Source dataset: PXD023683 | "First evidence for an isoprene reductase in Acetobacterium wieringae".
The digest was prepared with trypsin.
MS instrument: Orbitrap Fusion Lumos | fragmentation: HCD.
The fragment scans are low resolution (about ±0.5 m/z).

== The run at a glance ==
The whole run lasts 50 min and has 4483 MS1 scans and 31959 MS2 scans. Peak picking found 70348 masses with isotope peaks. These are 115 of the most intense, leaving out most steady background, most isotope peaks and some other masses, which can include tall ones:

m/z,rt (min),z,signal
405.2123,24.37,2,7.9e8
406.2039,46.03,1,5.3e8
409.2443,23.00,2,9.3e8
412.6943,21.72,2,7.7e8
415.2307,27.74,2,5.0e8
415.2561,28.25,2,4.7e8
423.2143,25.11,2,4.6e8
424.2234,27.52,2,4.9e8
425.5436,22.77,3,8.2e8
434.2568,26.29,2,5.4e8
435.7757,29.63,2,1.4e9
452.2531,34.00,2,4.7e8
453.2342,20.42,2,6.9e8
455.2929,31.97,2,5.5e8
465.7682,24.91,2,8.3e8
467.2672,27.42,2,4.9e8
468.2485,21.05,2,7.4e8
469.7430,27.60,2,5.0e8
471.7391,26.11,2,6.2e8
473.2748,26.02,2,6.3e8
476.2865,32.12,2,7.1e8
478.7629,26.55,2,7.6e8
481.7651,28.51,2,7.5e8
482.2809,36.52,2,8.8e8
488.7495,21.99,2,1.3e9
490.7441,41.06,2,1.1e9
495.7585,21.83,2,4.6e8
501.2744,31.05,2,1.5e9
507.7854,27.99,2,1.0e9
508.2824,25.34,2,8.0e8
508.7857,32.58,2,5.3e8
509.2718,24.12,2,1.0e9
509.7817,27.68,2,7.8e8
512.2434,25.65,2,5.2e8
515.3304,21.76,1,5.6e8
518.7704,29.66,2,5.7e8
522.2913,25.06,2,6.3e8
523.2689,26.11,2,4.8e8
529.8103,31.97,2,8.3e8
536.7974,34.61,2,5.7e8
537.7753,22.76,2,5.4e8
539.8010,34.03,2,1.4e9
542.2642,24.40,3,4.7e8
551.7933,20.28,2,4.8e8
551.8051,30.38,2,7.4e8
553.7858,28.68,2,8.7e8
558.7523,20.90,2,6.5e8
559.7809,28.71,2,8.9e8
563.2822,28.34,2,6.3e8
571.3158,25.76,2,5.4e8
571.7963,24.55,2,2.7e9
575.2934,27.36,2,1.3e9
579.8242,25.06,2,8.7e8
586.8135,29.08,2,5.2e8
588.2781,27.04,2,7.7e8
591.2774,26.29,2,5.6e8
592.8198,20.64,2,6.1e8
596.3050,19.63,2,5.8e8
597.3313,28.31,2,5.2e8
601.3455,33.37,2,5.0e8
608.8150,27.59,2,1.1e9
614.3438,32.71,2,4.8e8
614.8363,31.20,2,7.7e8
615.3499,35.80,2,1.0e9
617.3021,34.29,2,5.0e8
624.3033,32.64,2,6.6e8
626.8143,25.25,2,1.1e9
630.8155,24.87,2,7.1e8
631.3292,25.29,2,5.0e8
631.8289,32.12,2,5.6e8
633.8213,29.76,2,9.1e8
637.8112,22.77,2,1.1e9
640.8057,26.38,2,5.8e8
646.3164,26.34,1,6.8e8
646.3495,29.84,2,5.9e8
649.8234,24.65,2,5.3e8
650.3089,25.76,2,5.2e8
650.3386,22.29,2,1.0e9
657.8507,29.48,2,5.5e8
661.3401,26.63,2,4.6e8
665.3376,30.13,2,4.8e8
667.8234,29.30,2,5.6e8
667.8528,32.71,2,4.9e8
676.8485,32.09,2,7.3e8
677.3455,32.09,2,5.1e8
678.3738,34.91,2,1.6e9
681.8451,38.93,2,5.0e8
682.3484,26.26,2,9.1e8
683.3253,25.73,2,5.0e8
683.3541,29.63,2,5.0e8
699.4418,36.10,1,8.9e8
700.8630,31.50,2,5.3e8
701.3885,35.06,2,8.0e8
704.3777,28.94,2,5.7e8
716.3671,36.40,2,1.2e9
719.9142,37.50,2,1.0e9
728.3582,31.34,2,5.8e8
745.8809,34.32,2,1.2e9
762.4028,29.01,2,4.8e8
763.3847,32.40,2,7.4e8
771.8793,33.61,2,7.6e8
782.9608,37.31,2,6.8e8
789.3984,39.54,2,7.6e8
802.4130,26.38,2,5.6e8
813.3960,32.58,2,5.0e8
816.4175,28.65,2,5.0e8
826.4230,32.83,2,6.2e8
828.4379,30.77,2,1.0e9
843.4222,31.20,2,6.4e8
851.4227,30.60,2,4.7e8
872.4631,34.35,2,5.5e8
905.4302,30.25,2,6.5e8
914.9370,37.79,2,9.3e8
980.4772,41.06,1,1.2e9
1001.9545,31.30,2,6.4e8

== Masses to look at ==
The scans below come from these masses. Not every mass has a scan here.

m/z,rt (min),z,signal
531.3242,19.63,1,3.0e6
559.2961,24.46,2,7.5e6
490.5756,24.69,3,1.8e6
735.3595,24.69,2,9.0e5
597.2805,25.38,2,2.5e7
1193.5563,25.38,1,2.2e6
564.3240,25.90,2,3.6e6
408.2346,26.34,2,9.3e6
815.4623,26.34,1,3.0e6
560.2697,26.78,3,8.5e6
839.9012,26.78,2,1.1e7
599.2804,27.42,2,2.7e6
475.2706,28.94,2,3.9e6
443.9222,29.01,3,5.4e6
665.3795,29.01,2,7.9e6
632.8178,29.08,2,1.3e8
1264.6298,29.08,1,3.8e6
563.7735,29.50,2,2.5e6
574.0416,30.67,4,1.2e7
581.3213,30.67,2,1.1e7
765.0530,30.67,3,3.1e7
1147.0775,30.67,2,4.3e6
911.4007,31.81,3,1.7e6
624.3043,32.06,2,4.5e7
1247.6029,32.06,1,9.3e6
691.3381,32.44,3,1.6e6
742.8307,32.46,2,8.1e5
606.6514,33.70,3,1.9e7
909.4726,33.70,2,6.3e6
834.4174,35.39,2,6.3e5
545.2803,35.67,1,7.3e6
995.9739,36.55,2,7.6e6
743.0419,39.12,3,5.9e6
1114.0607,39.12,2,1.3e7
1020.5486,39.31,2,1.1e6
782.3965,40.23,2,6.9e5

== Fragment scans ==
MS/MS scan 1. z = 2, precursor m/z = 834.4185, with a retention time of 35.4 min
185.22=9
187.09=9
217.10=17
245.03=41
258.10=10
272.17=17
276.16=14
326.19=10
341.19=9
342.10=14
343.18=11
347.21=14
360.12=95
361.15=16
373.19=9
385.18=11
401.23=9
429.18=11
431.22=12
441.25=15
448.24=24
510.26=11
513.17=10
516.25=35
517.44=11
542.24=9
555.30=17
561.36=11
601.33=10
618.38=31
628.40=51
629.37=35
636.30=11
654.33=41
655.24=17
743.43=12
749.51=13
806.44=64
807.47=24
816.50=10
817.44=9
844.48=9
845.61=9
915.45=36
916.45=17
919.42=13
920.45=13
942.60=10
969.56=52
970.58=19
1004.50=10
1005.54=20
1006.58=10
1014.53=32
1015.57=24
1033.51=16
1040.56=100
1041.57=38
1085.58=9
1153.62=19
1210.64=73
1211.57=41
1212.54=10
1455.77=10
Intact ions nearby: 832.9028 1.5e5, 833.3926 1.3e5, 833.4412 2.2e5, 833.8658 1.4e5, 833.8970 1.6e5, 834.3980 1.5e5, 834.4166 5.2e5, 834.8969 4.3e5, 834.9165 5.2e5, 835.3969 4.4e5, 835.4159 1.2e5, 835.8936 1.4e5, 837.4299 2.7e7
Fragment ions: 628.40 y5, 743.43 y6 +D, 844.48 y7 +T, 915.45 y8 +A, 1014.53 y9 +V, 1455.77 y13, 326.19 b3 +[-17.0265]-QTL, 441.25 b4 +D, 555.30 b5 +N, 654.33 b6 +V, 1040.56 b10, 385.18 y3-NH3, 1210.64 y11-NH3, 636.30 b6-H2O, 806.44 b8-H2O, 185.22 a2, 655.24 b6 iso1, 916.45 y8 iso1, 1015.57 y9 iso1, 1041.57 b10 iso1, 1211.57 y11-NH3 iso1
Sequence: [-17.0265]-QTLDNVVATDPENIR
Assignment confidence: confident
Also possible: nothing close

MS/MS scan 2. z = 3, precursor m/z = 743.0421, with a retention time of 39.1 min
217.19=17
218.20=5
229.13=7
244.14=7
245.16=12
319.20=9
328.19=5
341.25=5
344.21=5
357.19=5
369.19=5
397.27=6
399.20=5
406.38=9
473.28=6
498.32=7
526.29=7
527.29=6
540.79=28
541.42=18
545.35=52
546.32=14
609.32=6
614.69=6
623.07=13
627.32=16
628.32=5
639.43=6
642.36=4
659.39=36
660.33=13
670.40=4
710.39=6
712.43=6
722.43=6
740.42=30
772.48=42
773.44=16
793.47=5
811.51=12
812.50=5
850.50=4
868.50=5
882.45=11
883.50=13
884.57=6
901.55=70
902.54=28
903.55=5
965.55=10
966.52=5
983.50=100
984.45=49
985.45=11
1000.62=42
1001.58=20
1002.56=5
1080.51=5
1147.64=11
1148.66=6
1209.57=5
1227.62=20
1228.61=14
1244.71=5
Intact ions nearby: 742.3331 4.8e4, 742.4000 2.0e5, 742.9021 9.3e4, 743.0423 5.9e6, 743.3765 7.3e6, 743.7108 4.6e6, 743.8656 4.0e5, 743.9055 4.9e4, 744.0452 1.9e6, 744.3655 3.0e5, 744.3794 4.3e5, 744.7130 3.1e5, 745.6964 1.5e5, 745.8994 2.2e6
Fragment ions: 319.20 y3 +TAK, 545.35 y5 +PE, 659.39 y6 +N, 772.48 y7 +I, 901.55 y8 +E, 1000.62 y9 +V, 1147.64 y10 +F, 1244.71 y11 +P, 623.07 y11²⁺, 369.19 b4, 498.32 b5 +E, 627.32 b6 +E, 740.42 b7 +I, 811.51 b8 +A, 406.38 b8²⁺, 868.50 b9 +G, 983.50 b10 +D, 1080.51 b11 +P, 540.79 b11²⁺, 1227.62 b12 +F, 642.36 y6-NH3, 883.50 y8-H2O, 609.32 b6-H2O, 722.43 b7-H2O, 793.47 b8-H2O, 850.50 b9-H2O, 965.55 b10-H2O, 341.25 a4, 712.43 a7, 546.32 y5 iso1, 628.32 b6 iso1, 660.33 y6 iso1, 773.44 y7 iso1, 812.50 b8 iso1, 902.54 y8 iso1, 966.52 b10-H2O iso1, 984.45 b10 iso1, 1001.58 y9 iso1, 1148.66 y10 iso1, 1228.61 b12 iso1
Sequence: TPGIEEIAGDPFVEINPETAK
Assignment confidence: confident
Also possible: nothing close

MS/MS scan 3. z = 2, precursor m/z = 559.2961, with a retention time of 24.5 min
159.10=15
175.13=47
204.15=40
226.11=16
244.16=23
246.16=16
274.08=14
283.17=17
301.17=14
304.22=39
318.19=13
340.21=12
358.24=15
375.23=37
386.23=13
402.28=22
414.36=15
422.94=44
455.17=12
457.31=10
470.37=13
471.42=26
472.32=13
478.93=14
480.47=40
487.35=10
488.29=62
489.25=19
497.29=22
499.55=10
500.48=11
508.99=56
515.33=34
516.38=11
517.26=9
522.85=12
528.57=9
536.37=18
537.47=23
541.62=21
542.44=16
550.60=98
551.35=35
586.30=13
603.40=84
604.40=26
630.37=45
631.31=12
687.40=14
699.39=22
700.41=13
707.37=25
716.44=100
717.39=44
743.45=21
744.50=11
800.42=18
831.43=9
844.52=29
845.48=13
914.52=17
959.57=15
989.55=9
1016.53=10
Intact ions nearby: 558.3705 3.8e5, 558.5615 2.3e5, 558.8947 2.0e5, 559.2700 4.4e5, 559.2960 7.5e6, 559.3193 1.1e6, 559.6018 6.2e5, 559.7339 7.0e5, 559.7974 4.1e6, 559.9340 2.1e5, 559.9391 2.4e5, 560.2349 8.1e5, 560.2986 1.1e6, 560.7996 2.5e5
Fragment ions: 204.15 y2 +GK, 318.19 y3 +N, 375.23 y4 +G, 488.29 y5 +L, 603.40 y6 +D, 716.44 y7 +L, 844.52 y8 +K, 422.94 y8²⁺, 959.57 y9 +D, 480.47 y9²⁺, 1016.53 y10 +G, 508.99 y10²⁺, 159.10 b2 +TG, 274.08 b3 +D, 402.28 b4 +K, 515.33 b5 +L, 630.37 b6 +D, 743.45 b7 +L, 800.42 b8 +G, 914.52 b9 +N, 301.17 y3-NH3, 358.24 y4-NH3, 586.30 y6-NH3, 699.39 y7-NH3, 497.29 b5-H2O, 246.16 a3, 487.35 a5, 550.60 prec-H2O²⁺, 489.25 y5 iso1, 516.38 b5 iso1, 604.40 y6 iso1, 631.31 b6 iso1, 717.39 y7 iso1, 744.50 b7 iso1, 845.48 y8 iso1
Sequence: TGDKLDLGNGK
Assignment confidence: confident
Also possible: nothing close

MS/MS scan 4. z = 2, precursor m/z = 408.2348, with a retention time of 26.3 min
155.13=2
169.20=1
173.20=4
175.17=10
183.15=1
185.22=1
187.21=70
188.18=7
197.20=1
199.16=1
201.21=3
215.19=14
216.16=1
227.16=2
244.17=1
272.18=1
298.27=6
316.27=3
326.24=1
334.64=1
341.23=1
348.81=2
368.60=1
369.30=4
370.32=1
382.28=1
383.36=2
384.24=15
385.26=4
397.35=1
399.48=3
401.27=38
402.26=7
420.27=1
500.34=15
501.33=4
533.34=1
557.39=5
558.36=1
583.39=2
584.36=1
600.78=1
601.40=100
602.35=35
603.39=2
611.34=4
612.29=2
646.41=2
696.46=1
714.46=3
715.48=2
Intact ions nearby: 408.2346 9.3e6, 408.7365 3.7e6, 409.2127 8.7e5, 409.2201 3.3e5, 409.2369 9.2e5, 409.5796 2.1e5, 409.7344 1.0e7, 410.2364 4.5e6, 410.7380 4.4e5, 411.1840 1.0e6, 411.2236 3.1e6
Fragment ions: 175.17 y1 +R, 401.27 y3 +PE, 500.34 y4 +V, 601.40 y5 +T, 714.46 y6 +L, 215.19 b2 +TL, 316.27 b3 +T, 384.24 y3-NH3, 348.81 y6-H2O²⁺, 298.27 b3-H2O, 187.21 a2, 399.48 prec-H2O²⁺, 385.26 y3-NH3 iso1, 402.26 y3 iso1, 501.33 y4 iso1, 602.35 y5 iso1, 715.48 y6 iso1
Sequence: TLTVPER
Assignment confidence: probable
Also possible: nothing close

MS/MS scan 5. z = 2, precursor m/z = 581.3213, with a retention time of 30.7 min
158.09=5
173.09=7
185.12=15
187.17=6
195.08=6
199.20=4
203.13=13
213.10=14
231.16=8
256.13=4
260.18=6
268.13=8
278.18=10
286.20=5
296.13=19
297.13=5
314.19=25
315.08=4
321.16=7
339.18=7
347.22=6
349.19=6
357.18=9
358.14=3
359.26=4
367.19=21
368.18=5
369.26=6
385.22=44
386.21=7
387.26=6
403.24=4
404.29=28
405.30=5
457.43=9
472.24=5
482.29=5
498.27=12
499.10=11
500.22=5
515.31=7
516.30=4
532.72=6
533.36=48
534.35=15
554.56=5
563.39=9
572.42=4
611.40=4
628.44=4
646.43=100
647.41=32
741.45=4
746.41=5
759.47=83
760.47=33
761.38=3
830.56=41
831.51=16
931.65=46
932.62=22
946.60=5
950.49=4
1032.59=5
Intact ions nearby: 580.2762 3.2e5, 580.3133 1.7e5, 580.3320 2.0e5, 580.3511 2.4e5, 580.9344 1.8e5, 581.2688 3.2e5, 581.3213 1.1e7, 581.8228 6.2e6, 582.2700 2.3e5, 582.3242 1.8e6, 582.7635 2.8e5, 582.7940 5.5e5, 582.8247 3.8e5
Fragment ions: 260.18 y2 +IK, 347.22 y3 +S, 404.29 y4 +G, 533.36 y5 +E, 646.43 y6 +I, 759.47 y7 +L, 830.56 y8 +A, 931.65 y9 +T, 1032.59 y10 +T, 231.16 b2 +ET, 403.24 b4 +TA, 515.31 y5-H2O, 628.44 y6-H2O, 457.43 y9-H2O²⁺, 213.10 b2-H2O, 314.19 b3-H2O, 385.22 b4-H2O, 498.27 b5-H2O, 611.40 b6-H2O, 203.13 a2, 572.42 prec-H2O²⁺, 405.30 y4 iso1, 534.35 y5 iso1, 647.41 y6 iso1, 760.47 y7 iso1, 831.51 y8 iso1, 932.62 y9 iso1
Sequence: ETTALIEGSIK
Assignment confidence: confident
Also possible: nothing close

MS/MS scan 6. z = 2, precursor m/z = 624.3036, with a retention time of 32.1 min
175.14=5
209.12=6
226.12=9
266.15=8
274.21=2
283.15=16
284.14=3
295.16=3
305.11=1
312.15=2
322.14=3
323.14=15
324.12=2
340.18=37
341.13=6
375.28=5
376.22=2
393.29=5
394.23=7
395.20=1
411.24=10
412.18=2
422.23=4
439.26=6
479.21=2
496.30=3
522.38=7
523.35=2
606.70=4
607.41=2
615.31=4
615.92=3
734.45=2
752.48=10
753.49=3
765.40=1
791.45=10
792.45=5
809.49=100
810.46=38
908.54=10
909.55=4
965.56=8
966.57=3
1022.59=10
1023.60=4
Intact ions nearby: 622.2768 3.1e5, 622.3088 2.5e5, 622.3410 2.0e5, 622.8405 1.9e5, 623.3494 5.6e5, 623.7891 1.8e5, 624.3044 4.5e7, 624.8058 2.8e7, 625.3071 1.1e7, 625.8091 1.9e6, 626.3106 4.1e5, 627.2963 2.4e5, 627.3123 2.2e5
Fragment ions: 175.14 y1 +R, 274.21 y2 +V, 375.28 y3 +T, 522.38 y4 +F, 752.48 y6 +ET, 809.49 y7 +G, 908.54 y8 +V, 965.56 y9 +G, 1022.59 y10 +G, 226.12 b2 +[-17.0265]-QN, 283.15 b3 +G, 340.18 b4 +G, 439.26 b5 +V, 496.30 b6 +G, 734.45 y6-H2O, 791.45 y7-H2O, 209.12 b2-NH3, 266.15 b3-NH3, 322.14 b4-H2O, 323.14 b4-NH3, 422.23 b5-NH3, 479.21 b6-NH3, 411.24 a5, 615.31 prec-H2O²⁺, 523.35 y4 iso1, 753.49 y6 iso1, 810.46 y7 iso1, 909.55 y8 iso1, 966.57 y9 iso1, 1023.60 y10 iso1
Sequence: [-17.0265]-QNGGVGETFTVR
Assignment confidence: confident
Also possible: nothing close

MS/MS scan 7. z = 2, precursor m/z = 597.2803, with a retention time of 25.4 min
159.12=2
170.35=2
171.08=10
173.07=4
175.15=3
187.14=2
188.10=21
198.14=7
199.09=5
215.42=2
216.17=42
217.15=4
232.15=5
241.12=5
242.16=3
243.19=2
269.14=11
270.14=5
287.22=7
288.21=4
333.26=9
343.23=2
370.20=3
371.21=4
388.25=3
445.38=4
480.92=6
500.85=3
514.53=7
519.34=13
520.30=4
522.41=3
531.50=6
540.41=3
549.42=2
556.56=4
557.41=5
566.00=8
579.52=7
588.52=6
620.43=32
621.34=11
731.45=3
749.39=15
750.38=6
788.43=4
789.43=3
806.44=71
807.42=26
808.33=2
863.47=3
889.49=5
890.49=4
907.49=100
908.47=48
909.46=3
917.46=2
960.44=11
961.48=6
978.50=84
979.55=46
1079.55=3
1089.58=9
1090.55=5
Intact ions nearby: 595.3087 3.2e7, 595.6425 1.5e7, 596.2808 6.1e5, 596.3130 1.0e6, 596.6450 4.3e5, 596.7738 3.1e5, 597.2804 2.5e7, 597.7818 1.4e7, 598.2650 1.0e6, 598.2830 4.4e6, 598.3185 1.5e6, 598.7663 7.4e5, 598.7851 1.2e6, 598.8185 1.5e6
Fragment ions: 175.15 y1 +R, 232.15 y2 +G, 333.26 y3 +T, 519.34 y4 +W, 620.43 y5 +T, 749.39 y6 +E, 806.44 y7 +G, 907.49 y8 +T, 978.50 y9 +A, 1079.55 y10 +T, 540.41 y10²⁺, 216.17 b2 +NT, 287.22 b3 +A, 388.25 b4 +T, 731.45 y6-H2O, 788.43 y7-H2O, 889.49 y8-H2O, 960.44 y9-H2O, 198.14 b2-H2O, 269.14 b3-H2O, 370.20 b4-H2O, 371.21 b4-NH3, 188.10 a2, 159.12 immonium W, 520.30 y4 iso1, 621.34 y5 iso1, 750.38 y6 iso1, 807.42 y7 iso1, 908.47 y8 iso1, 979.55 y9 iso1
Sequence: NTATGETWTGR
Assignment confidence: confident
Also possible: nothing close

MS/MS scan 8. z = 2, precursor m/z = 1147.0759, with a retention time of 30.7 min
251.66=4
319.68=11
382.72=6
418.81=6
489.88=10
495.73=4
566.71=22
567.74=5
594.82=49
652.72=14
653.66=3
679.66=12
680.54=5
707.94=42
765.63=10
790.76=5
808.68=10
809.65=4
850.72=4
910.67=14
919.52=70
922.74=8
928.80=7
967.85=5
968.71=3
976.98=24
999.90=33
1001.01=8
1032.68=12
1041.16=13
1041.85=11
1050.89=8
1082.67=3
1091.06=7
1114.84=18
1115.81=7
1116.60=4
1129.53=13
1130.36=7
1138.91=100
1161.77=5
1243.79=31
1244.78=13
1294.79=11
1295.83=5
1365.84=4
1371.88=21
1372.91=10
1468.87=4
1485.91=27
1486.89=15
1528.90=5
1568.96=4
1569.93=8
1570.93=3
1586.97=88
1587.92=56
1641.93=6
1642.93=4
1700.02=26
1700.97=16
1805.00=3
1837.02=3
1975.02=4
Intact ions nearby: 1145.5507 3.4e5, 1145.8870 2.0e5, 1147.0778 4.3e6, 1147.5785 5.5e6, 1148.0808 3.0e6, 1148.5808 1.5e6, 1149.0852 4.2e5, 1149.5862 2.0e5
Fragment ions: 765.63 y7, 928.80 y8 +Y, 999.90 y9 +A, 1114.84 y10 +D, 1243.79 y11 +E, 1371.88 y12 +K, 1485.91 y13 +N, 1586.97 y14 +T, 1700.02 y15 +I, 850.72 y15²⁺, 1837.02 y16 +H, 1041.16 y18²⁺ +ED, 808.68 b7, 922.74 b8 +N, 1050.89 b9 +K, 1294.79 b11 +ED, 1365.84 b12 +A, 1528.90 b13 +Y, 1641.93 b14 +I, 1805.00 b15 +Y, 1975.02 b17 +AV, 910.67 y8-H2O, 1468.87 y13-NH3, 1568.96 y14-H2O, 1569.93 y14-NH3, 1032.68 b9-H2O, 1161.77 b10-H2O, 679.66 a6, 809.65 b7 iso1, 1001.01 y9 iso1, 1115.81 y10 iso1, 1244.78 y11 iso1, 1295.83 b11 iso1, 1372.91 y12 iso1, 1486.89 y13 iso1, 1570.93 y14-NH3 iso1, 1587.92 y14 iso1, 1642.93 b14 iso1, 1700.97 y15 iso1
Sequence: LVEDHITNKEDAYIYAVGSR
Assignment confidence: confident
Also possible: nothing close

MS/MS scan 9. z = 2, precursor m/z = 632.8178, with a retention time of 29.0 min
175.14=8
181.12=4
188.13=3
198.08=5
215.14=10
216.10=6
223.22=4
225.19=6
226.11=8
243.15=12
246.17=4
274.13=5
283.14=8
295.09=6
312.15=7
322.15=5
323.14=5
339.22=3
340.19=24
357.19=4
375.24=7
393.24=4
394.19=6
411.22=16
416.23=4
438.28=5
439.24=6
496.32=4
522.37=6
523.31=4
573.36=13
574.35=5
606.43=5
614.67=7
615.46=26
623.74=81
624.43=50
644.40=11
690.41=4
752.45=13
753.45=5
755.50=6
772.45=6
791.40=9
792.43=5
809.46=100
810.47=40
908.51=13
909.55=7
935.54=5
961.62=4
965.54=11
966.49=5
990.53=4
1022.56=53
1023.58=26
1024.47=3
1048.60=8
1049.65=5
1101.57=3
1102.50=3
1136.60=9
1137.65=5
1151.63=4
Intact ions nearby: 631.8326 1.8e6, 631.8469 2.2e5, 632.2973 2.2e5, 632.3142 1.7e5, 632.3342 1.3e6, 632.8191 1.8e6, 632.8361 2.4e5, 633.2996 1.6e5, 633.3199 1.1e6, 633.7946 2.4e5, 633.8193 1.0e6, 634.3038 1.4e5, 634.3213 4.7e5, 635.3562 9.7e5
Relative to scan 6, the neutral mass is about 17.03 Da heavier. Recurring here: that scan's y2, y3, y4, y6, y7, y8, y9 and y10. Moved by the same mass: scan 6's b2 to 243.15, b4 to 357.19.
Fragment ions: 175.14 y1 +R, 274.13 y2 +V, 375.24 y3 +T, 522.37 y4 +F, 752.45 y6 +ET, 809.46 y7 +G, 908.51 y8 +V, 965.54 y9 +G, 1022.56 y10 +G, 1136.60 y11 +N, 243.15 b2 +QN, 357.19 b4 +GG, 606.43 y5-NH3, 791.40 y7-H2O, 225.19 b2-H2O, 226.11 b2-NH3, 283.14 b3-NH3, 339.22 b4-H2O, 340.19 b4-NH3, 438.28 b5-H2O, 439.24 b5-NH3, 496.32 b6-NH3, 215.14 a2, 623.74 prec-H2O²⁺, 753.45 y6 iso1, 810.47 y7 iso1, 909.55 y8 iso1, 966.49 y9 iso1, 1023.58 y10 iso1, 1137.65 y11 iso1
Sequence: QNGGVGETFTVR
Assignment confidence: confident
Also possible: nothing close

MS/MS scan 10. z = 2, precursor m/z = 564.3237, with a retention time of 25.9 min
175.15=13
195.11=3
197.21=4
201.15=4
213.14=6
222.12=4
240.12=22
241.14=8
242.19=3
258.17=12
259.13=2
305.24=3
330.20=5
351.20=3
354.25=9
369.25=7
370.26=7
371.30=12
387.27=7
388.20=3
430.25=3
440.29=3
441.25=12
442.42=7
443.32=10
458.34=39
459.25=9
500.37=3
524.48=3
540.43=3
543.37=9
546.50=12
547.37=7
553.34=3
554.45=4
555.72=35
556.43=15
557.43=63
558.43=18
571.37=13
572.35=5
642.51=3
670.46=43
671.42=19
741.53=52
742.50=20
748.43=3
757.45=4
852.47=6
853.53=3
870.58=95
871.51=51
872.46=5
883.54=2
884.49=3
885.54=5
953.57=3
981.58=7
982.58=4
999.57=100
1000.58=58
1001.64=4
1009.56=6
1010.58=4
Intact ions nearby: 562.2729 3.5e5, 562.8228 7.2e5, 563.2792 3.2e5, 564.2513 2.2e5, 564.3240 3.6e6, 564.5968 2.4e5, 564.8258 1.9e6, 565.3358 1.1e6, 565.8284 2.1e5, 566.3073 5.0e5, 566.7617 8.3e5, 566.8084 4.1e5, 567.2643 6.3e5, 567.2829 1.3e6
Fragment ions: 175.15 y1 +R, 371.30 y3 +PV, 458.34 y4 +S, 557.43 y5 +V, 670.46 y6 +I, 741.53 y7 +A, 870.58 y8 +E, 999.57 y9 +E, 500.37 y9²⁺, 258.17 b2 +KE, 387.27 b3 +E, 571.37 b5 +AI, 757.45 b7 +VS, 953.57 b9 +PV, 354.25 y3-NH3, 540.43 y5-NH3, 852.47 y8-H2O, 981.58 y9-H2O, 240.12 b2-H2O, 369.25 b3-H2O, 370.26 b3-NH3, 441.25 b4-NH3, 553.34 b5-H2O, 430.25 a4, 543.37 a5, 555.72 prec-H2O²⁺, 388.20 b3 iso1, 459.25 y4 iso1, 558.43 y5 iso1, 572.35 b5 iso1, 671.42 y6 iso1, 742.50 y7 iso1, 871.51 y8 iso1, 1000.58 y9 iso1
Sequence: KEEAIVSPVR
Assignment confidence: confident
Also possible: nothing close

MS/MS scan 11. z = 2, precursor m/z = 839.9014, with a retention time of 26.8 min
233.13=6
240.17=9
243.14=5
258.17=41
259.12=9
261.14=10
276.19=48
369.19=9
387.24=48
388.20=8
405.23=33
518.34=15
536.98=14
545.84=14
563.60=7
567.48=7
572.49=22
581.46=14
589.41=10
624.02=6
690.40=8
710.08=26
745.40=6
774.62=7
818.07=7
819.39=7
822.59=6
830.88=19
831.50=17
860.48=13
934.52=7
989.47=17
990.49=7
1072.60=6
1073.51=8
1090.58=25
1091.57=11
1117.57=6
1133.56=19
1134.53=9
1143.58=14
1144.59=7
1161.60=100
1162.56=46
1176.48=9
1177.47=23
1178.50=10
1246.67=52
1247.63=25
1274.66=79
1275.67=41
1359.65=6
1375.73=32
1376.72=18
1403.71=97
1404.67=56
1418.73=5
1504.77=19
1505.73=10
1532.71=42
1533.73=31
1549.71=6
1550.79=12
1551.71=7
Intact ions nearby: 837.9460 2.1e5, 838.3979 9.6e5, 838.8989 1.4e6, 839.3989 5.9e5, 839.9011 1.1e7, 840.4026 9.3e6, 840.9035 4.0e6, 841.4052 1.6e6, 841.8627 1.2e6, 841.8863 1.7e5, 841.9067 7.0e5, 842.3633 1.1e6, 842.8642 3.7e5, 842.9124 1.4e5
Fragment ions: 276.19 y2 +EK, 405.23 y3 +E, 518.34 y4 +I, 690.40 y6 +TA, 819.39 y7 +E, 934.52 y8 +D, 1090.58 y9 +R, 1418.73 y12 +NTL, 710.08 y12²⁺, 774.62 y13²⁺ +E, 261.14 b2 +ME, 745.40 b6, 860.48 b7 +D, 989.47 b8 +E, 1161.60 b10 +TA, 581.46 b10²⁺, 1274.66 b11 +I, 1403.71 b12 +E, 1532.71 b13 +E, 258.17 y2-H2O, 387.24 y3-H2O, 243.14 b2-H2O, 1143.58 b10-H2O, 233.13 a2, 1133.56 a10, 1504.77 a13, 536.98 y9-H2O²⁺ or b9-H2O²⁺, 545.84 y9²⁺ or b9²⁺, 589.41 y5 or b5, 830.88 prec-H2O²⁺, 990.49 b8 iso1, 1091.57 y9 iso1, 1162.56 b10 iso1, 1275.67 b11 iso1, 1404.67 b12 iso1, 1533.73 b13 iso1
Sequence: MENTLRDETAIEEK
Assignment confidence: confident
Also possible: nothing close

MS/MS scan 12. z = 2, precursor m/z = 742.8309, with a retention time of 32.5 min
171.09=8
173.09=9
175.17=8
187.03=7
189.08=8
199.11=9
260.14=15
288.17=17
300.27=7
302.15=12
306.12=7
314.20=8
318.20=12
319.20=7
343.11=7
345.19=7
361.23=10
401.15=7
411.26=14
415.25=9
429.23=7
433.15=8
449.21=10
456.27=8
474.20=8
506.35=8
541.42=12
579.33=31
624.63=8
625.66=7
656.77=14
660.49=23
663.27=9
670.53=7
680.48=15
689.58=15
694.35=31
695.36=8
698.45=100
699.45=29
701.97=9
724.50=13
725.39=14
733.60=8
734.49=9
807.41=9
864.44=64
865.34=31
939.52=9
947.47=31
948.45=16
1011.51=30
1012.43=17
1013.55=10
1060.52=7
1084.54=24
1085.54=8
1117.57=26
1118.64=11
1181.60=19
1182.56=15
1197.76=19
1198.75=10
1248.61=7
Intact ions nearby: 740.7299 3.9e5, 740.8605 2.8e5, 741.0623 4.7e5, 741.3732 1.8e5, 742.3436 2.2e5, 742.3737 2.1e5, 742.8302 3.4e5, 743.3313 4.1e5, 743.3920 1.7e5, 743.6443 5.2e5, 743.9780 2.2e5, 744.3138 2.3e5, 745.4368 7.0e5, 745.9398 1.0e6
Fragment ions: 175.17 y1 +R, 306.12 y2 +M, 579.33 y5 +SGE, 694.35 y6 +D, 807.41 y7 +L, 864.44 y8 +G, 1011.51 y9 +M[+15.9949], 506.35 y9²⁺, 1181.60 y11 +GL, 656.77 y12²⁺ +M, 173.09 b2 +TA, 361.23 b4 +MG, 474.20 b5 +L, 288.17 y2-H2O, 343.11 b4-H2O, 456.27 b5-H2O, 695.36 y6 iso1, 865.34 y8 iso1, 1012.43 y9 iso1, 1182.56 y11 iso1
Sequence: TAMGLM[+15.9949]GLDSGEMR
Assignment confidence: confident
Also possible: nothing close

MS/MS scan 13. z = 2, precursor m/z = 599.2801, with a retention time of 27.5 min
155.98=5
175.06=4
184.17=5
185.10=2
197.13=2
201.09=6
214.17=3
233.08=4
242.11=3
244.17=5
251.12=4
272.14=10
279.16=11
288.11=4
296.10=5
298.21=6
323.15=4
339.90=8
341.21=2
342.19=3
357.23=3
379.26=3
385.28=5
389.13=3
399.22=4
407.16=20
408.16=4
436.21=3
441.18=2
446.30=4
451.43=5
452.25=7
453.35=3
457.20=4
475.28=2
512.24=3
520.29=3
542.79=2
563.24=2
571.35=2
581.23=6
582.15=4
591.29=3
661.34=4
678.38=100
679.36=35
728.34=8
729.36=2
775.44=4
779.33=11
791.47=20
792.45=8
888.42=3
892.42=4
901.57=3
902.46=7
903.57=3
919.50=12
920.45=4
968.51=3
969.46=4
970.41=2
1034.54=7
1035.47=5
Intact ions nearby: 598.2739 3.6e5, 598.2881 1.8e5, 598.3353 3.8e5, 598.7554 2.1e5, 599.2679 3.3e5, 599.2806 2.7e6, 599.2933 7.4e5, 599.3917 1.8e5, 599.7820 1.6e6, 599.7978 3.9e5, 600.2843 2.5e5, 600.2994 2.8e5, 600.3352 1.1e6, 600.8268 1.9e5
Fragment ions: 175.06 y1 +R, 452.25 y3 +NY, 581.23 y4 +E, 678.38 y5 +P, 339.90 y5²⁺, 791.47 y6 +L, 919.50 y7 +Q, 1034.54 y8 +D, 279.16 b2 +YD, 407.16 b3 +Q, 520.29 b4 +L, 563.24 y4-H2O, 661.34 y5-NH3, 901.57 y7-H2O, 902.46 y7-NH3, 389.13 b3-H2O, 728.34 b6-H2O, 251.12 a2, 379.26 a3, 408.16 b3 iso1, 453.35 y3 iso1, 679.36 y5 iso1, 792.45 y6 iso1, 903.57 y7-NH3 iso1, 920.45 y7 iso1, 1035.47 y8 iso1
Sequence: YDQLPENYR
Assignment confidence: confident
Also possible: nothing close

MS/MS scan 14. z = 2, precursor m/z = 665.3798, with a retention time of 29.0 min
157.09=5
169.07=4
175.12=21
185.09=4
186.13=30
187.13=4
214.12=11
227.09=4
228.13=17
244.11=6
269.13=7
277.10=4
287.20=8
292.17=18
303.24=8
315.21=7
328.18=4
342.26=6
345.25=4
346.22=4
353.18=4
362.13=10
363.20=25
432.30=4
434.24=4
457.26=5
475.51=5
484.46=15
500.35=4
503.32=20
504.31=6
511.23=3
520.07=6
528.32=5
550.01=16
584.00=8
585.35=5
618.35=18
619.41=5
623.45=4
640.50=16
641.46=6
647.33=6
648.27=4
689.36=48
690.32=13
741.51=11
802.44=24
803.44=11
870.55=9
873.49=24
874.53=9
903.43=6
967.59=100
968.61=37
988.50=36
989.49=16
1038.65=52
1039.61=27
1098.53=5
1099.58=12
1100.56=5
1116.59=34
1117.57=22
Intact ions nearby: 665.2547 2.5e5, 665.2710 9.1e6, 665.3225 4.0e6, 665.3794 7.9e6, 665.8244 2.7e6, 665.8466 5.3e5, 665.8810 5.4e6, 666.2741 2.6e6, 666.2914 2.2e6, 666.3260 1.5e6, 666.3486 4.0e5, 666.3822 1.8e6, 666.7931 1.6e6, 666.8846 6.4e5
Fragment ions: 175.12 y1 +R, 640.50 y6, 741.51 y7 +T, 870.55 y8 +E, 967.59 y9 +P, 484.46 y9²⁺, 1038.65 y10 +A, 584.00 y11²⁺ +K, 292.17 b2 +YK, 363.20 b3 +A, 157.09 y1-H2O, 623.45 y6-NH3, 345.25 b3-H2O, 432.30 a4, 641.46 y6 iso1, 968.61 y9 iso1, 1039.61 y10 iso1
Sequence: YKAPETPVGIVR
Assignment confidence: confident
Also possible: nothing close

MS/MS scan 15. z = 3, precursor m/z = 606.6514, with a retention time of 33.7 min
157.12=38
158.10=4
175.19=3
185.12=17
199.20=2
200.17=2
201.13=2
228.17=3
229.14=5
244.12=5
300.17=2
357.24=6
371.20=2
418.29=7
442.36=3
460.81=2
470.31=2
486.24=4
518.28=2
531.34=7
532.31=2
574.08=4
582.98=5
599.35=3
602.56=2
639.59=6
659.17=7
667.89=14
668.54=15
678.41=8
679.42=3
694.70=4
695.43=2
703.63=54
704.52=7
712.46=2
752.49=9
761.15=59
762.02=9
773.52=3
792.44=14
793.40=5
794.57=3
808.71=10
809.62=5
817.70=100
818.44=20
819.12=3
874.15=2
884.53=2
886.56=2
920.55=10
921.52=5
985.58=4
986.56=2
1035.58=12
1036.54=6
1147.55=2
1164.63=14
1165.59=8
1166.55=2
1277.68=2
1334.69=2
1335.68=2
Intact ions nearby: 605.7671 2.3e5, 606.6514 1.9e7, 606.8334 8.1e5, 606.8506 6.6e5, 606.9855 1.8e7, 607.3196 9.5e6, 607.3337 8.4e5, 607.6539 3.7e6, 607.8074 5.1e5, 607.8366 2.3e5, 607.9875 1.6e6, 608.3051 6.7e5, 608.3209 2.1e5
Fragment ions: 175.19 y1 +R, 418.29 y3 +NE, 531.34 y4 +I, 678.41 y5 +F, 792.44 y6 +N, 920.55 y7 +K, 460.81 y7²⁺, 1035.58 y8 +D, 518.28 y8²⁺, 1164.63 y9 +E, 1277.68 y10 +L, 639.59 y10²⁺, 1334.69 y11 +G, 667.89 y11²⁺, 703.63 y12²⁺ +A, 761.15 y13²⁺ +D, 817.70 y14²⁺ +L, 874.15 y15²⁺ +I, 185.12 b2 +AI, 1147.55 y9-NH3, 808.71 y14-H2O²⁺, 157.12 y1-H2O or a2, 532.31 y4 iso1, 679.42 y5 iso1, 793.40 y6 iso1, 921.52 y7 iso1, 1036.54 y8 iso1, 1165.59 y9 iso1, 1335.68 y11 iso1
Sequence: AILDAGLEDKNFINER
Assignment confidence: confident
Also possible: nothing close

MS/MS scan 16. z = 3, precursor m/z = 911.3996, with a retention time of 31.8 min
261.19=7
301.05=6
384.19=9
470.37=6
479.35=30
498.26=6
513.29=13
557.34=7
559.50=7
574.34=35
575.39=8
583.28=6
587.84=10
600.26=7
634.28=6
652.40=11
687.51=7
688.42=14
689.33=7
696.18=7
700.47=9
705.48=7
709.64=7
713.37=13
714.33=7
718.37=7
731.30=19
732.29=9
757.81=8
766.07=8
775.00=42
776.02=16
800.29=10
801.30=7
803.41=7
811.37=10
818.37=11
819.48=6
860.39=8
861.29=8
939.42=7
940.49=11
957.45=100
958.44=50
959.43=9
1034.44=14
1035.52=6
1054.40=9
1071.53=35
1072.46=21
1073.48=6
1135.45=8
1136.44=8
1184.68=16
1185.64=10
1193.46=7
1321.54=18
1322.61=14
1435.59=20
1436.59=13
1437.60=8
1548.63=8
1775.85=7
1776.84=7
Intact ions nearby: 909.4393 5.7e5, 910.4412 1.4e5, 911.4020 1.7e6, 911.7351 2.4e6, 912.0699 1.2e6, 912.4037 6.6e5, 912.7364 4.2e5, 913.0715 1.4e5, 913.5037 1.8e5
Fragment ions: 261.19 y2 +NK, 574.34 y5 +PSE, 688.42 y6 +N, 803.41 y7 +D, 860.39 y8 +G, 957.45 y9 +P, 479.35 y9²⁺, 1071.53 y10 +N, 1184.68 y11 +L, 513.29 b4, 600.26 b5 +S, 731.30 b6 +M, 818.37 b7 +S, 1034.44 b9 +TD, 1135.45 b10 +T, 1321.54 b12 +GE, 1435.59 b13 +N, 718.37 b13²⁺, 1548.63 b14 +L, 775.00 b14²⁺, 1775.85 b16 +LN, 557.34 y5-NH3, 939.42 y9-H2O, 940.49 y9-NH3, 1054.40 y10-NH3, 583.28 b5-NH3, 713.37 b6-H2O, 800.29 b7-H2O, 652.40 b12-H2O²⁺, 766.07 b14-H2O²⁺, 575.39 y5 iso1, 689.33 y6 iso1, 732.29 b6 iso1, 819.48 b7 iso1, 958.44 y9 iso1, 1035.52 b9 iso1, 1072.46 y10 iso1, 1185.64 y11 iso1, 1322.61 b12 iso1, 1436.59 b13 iso1, 1776.84 b16 iso1
Sequence: HNNFSMSTDTGENLLNPGDNPSENK
Assignment confidence: confident
Also possible: nothing close

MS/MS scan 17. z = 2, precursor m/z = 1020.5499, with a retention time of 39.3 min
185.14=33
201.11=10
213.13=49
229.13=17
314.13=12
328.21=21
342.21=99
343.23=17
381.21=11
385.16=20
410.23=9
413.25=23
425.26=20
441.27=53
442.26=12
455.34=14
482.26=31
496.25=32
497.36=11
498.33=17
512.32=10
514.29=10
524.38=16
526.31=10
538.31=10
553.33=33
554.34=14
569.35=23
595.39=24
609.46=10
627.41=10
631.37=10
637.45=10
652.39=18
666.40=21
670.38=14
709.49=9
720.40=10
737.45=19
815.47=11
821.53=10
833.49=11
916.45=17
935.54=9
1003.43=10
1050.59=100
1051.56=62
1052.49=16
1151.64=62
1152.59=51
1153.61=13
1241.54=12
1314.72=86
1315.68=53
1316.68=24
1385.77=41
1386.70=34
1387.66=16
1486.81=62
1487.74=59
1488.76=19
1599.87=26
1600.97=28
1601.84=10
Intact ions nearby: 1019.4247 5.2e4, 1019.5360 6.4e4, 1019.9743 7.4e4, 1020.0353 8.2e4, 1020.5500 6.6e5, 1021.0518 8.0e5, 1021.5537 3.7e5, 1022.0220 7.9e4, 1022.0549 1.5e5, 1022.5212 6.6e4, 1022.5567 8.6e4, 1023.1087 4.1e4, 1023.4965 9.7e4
Fragment ions: 381.21 y3 +YAK, 482.26 y4 +T, 553.33 y5 +A, 666.40 y6 +L, 737.45 y7 +A, 1050.59 y10 +PSE, 1151.64 y11 +T, 1314.72 y12 +Y, 1385.77 y13 +A, 1486.81 y14 +T, 1599.87 y15 +L, 213.13 b2 +LV, 342.21 b3 +E, 441.27 b4 +V, 554.34 b5 +L, 201.11 y2-NH3, 720.40 y7-NH3, 935.54 y9-H2O, 637.45 b6-H2O, 185.14 a2, 314.13 a3, 413.25 a4, 627.41 a6, 442.26 b4 iso1, 1051.56 y10 iso1, 1152.59 y11 iso1, 1315.68 y12 iso1, 1386.70 y13 iso1, 1600.97 y15 iso1
Sequence: LVEVLTAYTPSEALATYAK
Assignment confidence: confident
Also possible: nothing close

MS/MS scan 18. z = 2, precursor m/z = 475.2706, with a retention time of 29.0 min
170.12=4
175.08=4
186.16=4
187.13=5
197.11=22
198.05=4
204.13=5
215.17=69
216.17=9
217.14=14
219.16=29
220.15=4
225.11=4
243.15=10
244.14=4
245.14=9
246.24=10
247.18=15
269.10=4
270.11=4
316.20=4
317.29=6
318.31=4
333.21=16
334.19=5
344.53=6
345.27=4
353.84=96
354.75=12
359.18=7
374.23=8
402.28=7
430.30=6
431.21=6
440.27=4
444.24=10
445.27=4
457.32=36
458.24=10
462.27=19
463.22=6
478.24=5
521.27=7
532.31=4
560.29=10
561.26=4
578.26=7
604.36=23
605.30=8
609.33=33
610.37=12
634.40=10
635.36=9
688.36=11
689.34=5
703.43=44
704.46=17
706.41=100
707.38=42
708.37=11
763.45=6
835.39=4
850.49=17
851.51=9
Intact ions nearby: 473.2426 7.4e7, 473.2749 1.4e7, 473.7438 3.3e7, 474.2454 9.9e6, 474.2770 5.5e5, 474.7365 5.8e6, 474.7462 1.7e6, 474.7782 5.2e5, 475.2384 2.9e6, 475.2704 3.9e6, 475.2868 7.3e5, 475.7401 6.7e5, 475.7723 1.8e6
Fragment ions: 246.24 y2 +VK, 345.27 y3 +V, 402.28 y4 +G, 604.36 y6 +SD, 703.43 y7 +V, 850.49 y8 +F, 247.18 b2 +VF, 605.30 b6, 219.16 a2, 851.51 y8 iso1
Sequence: VFVSDGVVK
Assignment confidence: probable
Also possible: nothing close

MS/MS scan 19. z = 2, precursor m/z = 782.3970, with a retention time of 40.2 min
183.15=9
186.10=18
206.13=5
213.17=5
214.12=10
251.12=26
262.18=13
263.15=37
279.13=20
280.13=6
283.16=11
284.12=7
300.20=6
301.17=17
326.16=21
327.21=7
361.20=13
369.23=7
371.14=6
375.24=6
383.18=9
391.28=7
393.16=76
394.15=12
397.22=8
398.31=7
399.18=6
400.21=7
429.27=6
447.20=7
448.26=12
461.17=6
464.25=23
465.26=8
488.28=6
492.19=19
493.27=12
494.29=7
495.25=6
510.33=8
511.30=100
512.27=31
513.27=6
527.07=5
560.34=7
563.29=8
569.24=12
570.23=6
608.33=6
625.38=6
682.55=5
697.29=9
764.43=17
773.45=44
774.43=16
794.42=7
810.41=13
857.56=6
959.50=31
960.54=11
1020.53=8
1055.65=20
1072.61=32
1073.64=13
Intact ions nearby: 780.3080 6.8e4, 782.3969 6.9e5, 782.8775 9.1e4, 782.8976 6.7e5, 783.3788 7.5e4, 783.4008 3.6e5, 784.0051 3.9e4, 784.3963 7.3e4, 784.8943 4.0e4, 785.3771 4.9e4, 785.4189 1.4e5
Fragment ions: 263.15 y2 +PF, 391.28 y3 +K, 448.26 y4 +G, 563.29 y5 +D, 959.50 y9, 1072.61 y10 +L, 279.13 b2 +MF, 393.16 b3 +N, 492.19 b4 +V, 1055.65 y10-NH3, 375.24 b3-H2O, 251.12 a2, 464.25 a4, 394.15 b3 iso1, 960.54 y9 iso1, 1073.64 y10 iso1
Sequence: MFNVLGEPIDGKPF
Assignment confidence: confident
Also possible: nothing close

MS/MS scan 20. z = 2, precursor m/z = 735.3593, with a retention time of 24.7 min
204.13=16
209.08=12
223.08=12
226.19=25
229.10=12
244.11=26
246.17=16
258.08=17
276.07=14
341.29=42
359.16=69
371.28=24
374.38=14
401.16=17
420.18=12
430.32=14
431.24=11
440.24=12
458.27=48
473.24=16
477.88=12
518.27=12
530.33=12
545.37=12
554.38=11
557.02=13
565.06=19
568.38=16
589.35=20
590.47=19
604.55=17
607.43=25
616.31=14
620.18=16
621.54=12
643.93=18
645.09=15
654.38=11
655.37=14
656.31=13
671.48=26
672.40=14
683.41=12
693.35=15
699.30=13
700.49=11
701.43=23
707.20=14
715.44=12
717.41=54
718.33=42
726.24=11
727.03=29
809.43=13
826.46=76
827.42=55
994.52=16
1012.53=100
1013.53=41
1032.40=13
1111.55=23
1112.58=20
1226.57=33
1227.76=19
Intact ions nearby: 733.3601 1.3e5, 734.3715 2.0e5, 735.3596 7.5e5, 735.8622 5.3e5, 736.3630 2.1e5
Fragment ions: 204.13 y2 +GK, 341.29 y3 +H, 568.38 y5 +NI, 655.37 y6 +S, 826.46 y8 +GN, 1012.53 y9 +W, 1226.57 y11 +DV, 244.11 b2 +DK, 359.16 b3 +D, 458.27 b4 +V, 701.43 b6 +WG, 809.43 y8-NH3, 994.52 y9-H2O, 226.19 b2-H2O, 440.24 b4-H2O, 683.41 b6-H2O, 430.32 a4, 616.31 a5, 1111.55 y10 or b10-H2O, 726.24 prec-H2O²⁺, 1013.53 y9 iso1, 1227.76 y11 iso1
Sequence: DKDVWGNSNIHGK
Assignment confidence: confident
Also possible: nothing close

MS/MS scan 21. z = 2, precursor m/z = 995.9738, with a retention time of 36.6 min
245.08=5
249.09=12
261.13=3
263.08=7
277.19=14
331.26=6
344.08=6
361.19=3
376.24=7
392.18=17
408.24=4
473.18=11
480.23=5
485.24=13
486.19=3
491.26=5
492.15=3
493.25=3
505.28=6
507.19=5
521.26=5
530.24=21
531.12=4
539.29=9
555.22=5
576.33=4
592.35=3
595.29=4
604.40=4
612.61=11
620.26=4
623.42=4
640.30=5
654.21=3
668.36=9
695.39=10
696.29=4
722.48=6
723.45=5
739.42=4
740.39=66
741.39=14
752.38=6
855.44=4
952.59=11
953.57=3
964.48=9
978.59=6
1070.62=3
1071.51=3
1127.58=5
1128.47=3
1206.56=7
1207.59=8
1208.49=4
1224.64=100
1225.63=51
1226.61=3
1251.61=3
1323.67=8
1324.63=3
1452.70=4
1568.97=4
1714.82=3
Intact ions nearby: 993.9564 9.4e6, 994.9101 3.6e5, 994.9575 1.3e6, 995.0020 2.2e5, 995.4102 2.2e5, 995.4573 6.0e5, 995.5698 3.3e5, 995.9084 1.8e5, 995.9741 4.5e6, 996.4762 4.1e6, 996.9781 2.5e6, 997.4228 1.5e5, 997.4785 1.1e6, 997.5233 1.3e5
Fragment ions: 261.13 y2 +NK, 376.24 y3 +D, 473.18 y4 +P, 530.24 y5 +G, 740.39 y7 +PL, 855.44 y8 +D, 1070.62 y10 +NT, 1127.58 y11 +G, 1224.64 y12 +P, 612.61 y12²⁺, 1323.67 y13 +V, 1452.70 y14 +E, 1714.82 y16 +FD, 277.19 b2 +YL, 539.29 b4 +FD, 668.36 b5 +E, 1251.61 b11, 722.48 y7-H2O, 1206.56 y12-H2O, 1207.59 y12-NH3, 521.26 b4-H2O, 249.09 a2, 640.30 a5, 739.42 a6, 531.12 y5 iso1, 741.39 y7 iso1, 1128.47 y11 iso1, 1208.49 y12-NH3 iso1, 1225.63 y12 iso1, 1324.63 y13 iso1
Sequence: YLFDEVPGNTDPLGPDNK
Assignment confidence: confident
Also possible: nothing close

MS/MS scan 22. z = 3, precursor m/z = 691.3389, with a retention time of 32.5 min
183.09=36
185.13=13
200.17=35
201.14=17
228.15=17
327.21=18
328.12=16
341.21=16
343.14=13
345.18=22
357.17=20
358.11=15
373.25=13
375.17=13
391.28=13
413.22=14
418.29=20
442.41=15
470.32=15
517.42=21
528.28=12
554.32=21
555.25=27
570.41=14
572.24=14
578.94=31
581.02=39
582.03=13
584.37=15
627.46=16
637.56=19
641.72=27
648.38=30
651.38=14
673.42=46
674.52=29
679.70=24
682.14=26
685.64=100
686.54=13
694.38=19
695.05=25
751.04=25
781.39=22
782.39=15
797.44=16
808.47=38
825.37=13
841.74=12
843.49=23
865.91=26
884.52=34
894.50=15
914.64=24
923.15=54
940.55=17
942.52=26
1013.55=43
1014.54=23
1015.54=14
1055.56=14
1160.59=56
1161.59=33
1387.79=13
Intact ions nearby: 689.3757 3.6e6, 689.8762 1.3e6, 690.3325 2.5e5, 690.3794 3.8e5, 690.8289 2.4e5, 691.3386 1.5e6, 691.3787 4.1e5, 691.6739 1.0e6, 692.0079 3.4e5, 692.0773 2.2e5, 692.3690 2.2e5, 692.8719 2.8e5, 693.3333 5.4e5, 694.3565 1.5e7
Fragment ions: 373.25 y3 +PEK, 584.37 y5 +PN, 797.44 y7 +GR, 884.52 y8 +S, 1013.55 y9 +E, 1160.59 y10 +F, 581.02 y10²⁺, 637.56 y11²⁺ +I, 1387.79 y12 +N, 694.38 y12²⁺, 751.04 y13²⁺ +L, 808.47 y14²⁺ +D, 865.91 y15²⁺ +N, 923.15 y16²⁺ +D, 228.15 b2 +QV, 343.14 b3 +D, 572.24 b5 +ND, 470.32 y4-NH3, 554.32 b5-H2O, 555.25 b5-NH3, 781.39 b7-H2O, 894.50 b8-H2O, 200.17 a2, 685.64 prec-H2O³⁺, 1014.54 y9 iso1, 1161.59 y10 iso1
Sequence: QVDNDLNIFESGRPNPEK
Assignment confidence: confident
Also possible: nothing close

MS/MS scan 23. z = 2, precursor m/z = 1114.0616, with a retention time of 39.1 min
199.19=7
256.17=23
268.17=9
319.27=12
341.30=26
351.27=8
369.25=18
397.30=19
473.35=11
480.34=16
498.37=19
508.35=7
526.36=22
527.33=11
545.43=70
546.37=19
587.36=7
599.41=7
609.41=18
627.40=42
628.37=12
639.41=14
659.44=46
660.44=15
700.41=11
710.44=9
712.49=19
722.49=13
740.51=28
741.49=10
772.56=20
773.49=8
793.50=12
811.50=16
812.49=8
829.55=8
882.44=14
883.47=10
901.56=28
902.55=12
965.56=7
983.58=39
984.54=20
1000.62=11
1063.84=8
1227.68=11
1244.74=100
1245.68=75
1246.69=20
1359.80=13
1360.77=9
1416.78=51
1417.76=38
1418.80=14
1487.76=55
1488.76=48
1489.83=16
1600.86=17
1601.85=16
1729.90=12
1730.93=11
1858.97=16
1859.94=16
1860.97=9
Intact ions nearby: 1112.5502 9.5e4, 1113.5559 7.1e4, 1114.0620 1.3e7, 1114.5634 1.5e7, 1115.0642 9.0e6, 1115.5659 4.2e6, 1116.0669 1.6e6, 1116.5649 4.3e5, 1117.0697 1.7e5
The same neutral mass as scan 2, in a different charge state and at about the same time. The peaks in common include scan 2's b12, y3, y5, y6, y7, y8, y9 and y11.
Fragment ions: 319.27 y3 +TAK, 545.43 y5 +PE, 659.44 y6 +N, 772.56 y7 +I, 901.56 y8 +E, 1000.62 y9 +V, 1244.74 y11 +PF, 1359.80 y12 +D, 1416.78 y13 +G, 1487.76 y14 +A, 1600.86 y15 +I, 1729.90 y16 +E, 1858.97 y17 +E, 1063.84 y20²⁺ +PGI, 199.19 b2 +TP, 256.17 b3 +G, 369.25 b4 +I, 498.37 b5 +E, 627.40 b6 +E, 740.51 b7 +I, 811.50 b8 +A, 983.58 b10 +GD, 1227.68 b12 +PF, 351.27 b4-H2O, 480.34 b5-H2O, 609.41 b6-H2O, 722.49 b7-H2O, 793.50 b8-H2O, 965.56 b10-H2O, 341.30 a4, 599.41 a6, 712.49 a7, 546.37 y5 iso1, 628.37 b6 iso1, 660.44 y6 iso1, 741.49 b7 iso1, 773.49 y7 iso1, 812.49 b8 iso1, 902.55 y8 iso1, 984.54 b10 iso1, 1245.68 y11 iso1, 1360.77 y12 iso1, 1417.76 y13 iso1, 1488.76 y14 iso1, 1601.85 y15 iso1, 1730.93 y16 iso1, 1859.94 y17 iso1
Sequence: TPGIEEIAGDPFVEINPETAK
Assignment confidence: confident
Also possible: nothing close

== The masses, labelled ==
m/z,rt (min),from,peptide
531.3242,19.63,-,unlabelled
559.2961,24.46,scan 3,TGDKLDLGNGK
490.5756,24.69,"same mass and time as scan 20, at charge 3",DKDVWGNSNIHGK
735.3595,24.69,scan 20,DKDVWGNSNIHGK
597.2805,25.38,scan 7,NTATGETWTGR
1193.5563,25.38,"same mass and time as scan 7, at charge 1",NTATGETWTGR
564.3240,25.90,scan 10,KEEAIVSPVR
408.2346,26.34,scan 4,TLTVPER
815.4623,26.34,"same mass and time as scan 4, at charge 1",TLTVPER
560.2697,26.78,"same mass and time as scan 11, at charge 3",MENTLRDETAIEEK
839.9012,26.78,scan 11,MENTLRDETAIEEK
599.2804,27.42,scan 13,YDQLPENYR
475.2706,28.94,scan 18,VFVSDGVVK
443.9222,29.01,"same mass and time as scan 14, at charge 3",YKAPETPVGIVR
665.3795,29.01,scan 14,YKAPETPVGIVR
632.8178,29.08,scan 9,QNGGVGETFTVR
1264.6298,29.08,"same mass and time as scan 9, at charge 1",QNGGVGETFTVR
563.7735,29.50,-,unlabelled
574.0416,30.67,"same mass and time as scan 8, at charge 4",LVEDHITNKEDAYIYAVGSR
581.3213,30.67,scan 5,ETTALIEGSIK
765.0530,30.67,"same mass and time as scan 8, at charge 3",LVEDHITNKEDAYIYAVGSR
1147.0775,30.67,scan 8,LVEDHITNKEDAYIYAVGSR
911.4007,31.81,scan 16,HNNFSMSTDTGENLLNPGDNPSENK
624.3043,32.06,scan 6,[-17.0265]-QNGGVGETFTVR
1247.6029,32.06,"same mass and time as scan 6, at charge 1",[-17.0265]-QNGGVGETFTVR
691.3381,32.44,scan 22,QVDNDLNIFESGRPNPEK
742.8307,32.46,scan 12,TAMGLM[+15.9949]GLDSGEMR
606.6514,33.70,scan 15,AILDAGLEDKNFINER
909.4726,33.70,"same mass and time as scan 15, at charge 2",AILDAGLEDKNFINER
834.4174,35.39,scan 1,[-17.0265]-QTLDNVVATDPENIR
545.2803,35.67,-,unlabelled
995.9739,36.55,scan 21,YLFDEVPGNTDPLGPDNK
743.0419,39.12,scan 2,TPGIEEIAGDPFVEINPETAK
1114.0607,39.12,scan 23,TPGIEEIAGDPFVEINPETAK
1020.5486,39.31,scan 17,LVEVLTAYTPSEALATYAK
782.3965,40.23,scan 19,MFNVLGEPIDGKPF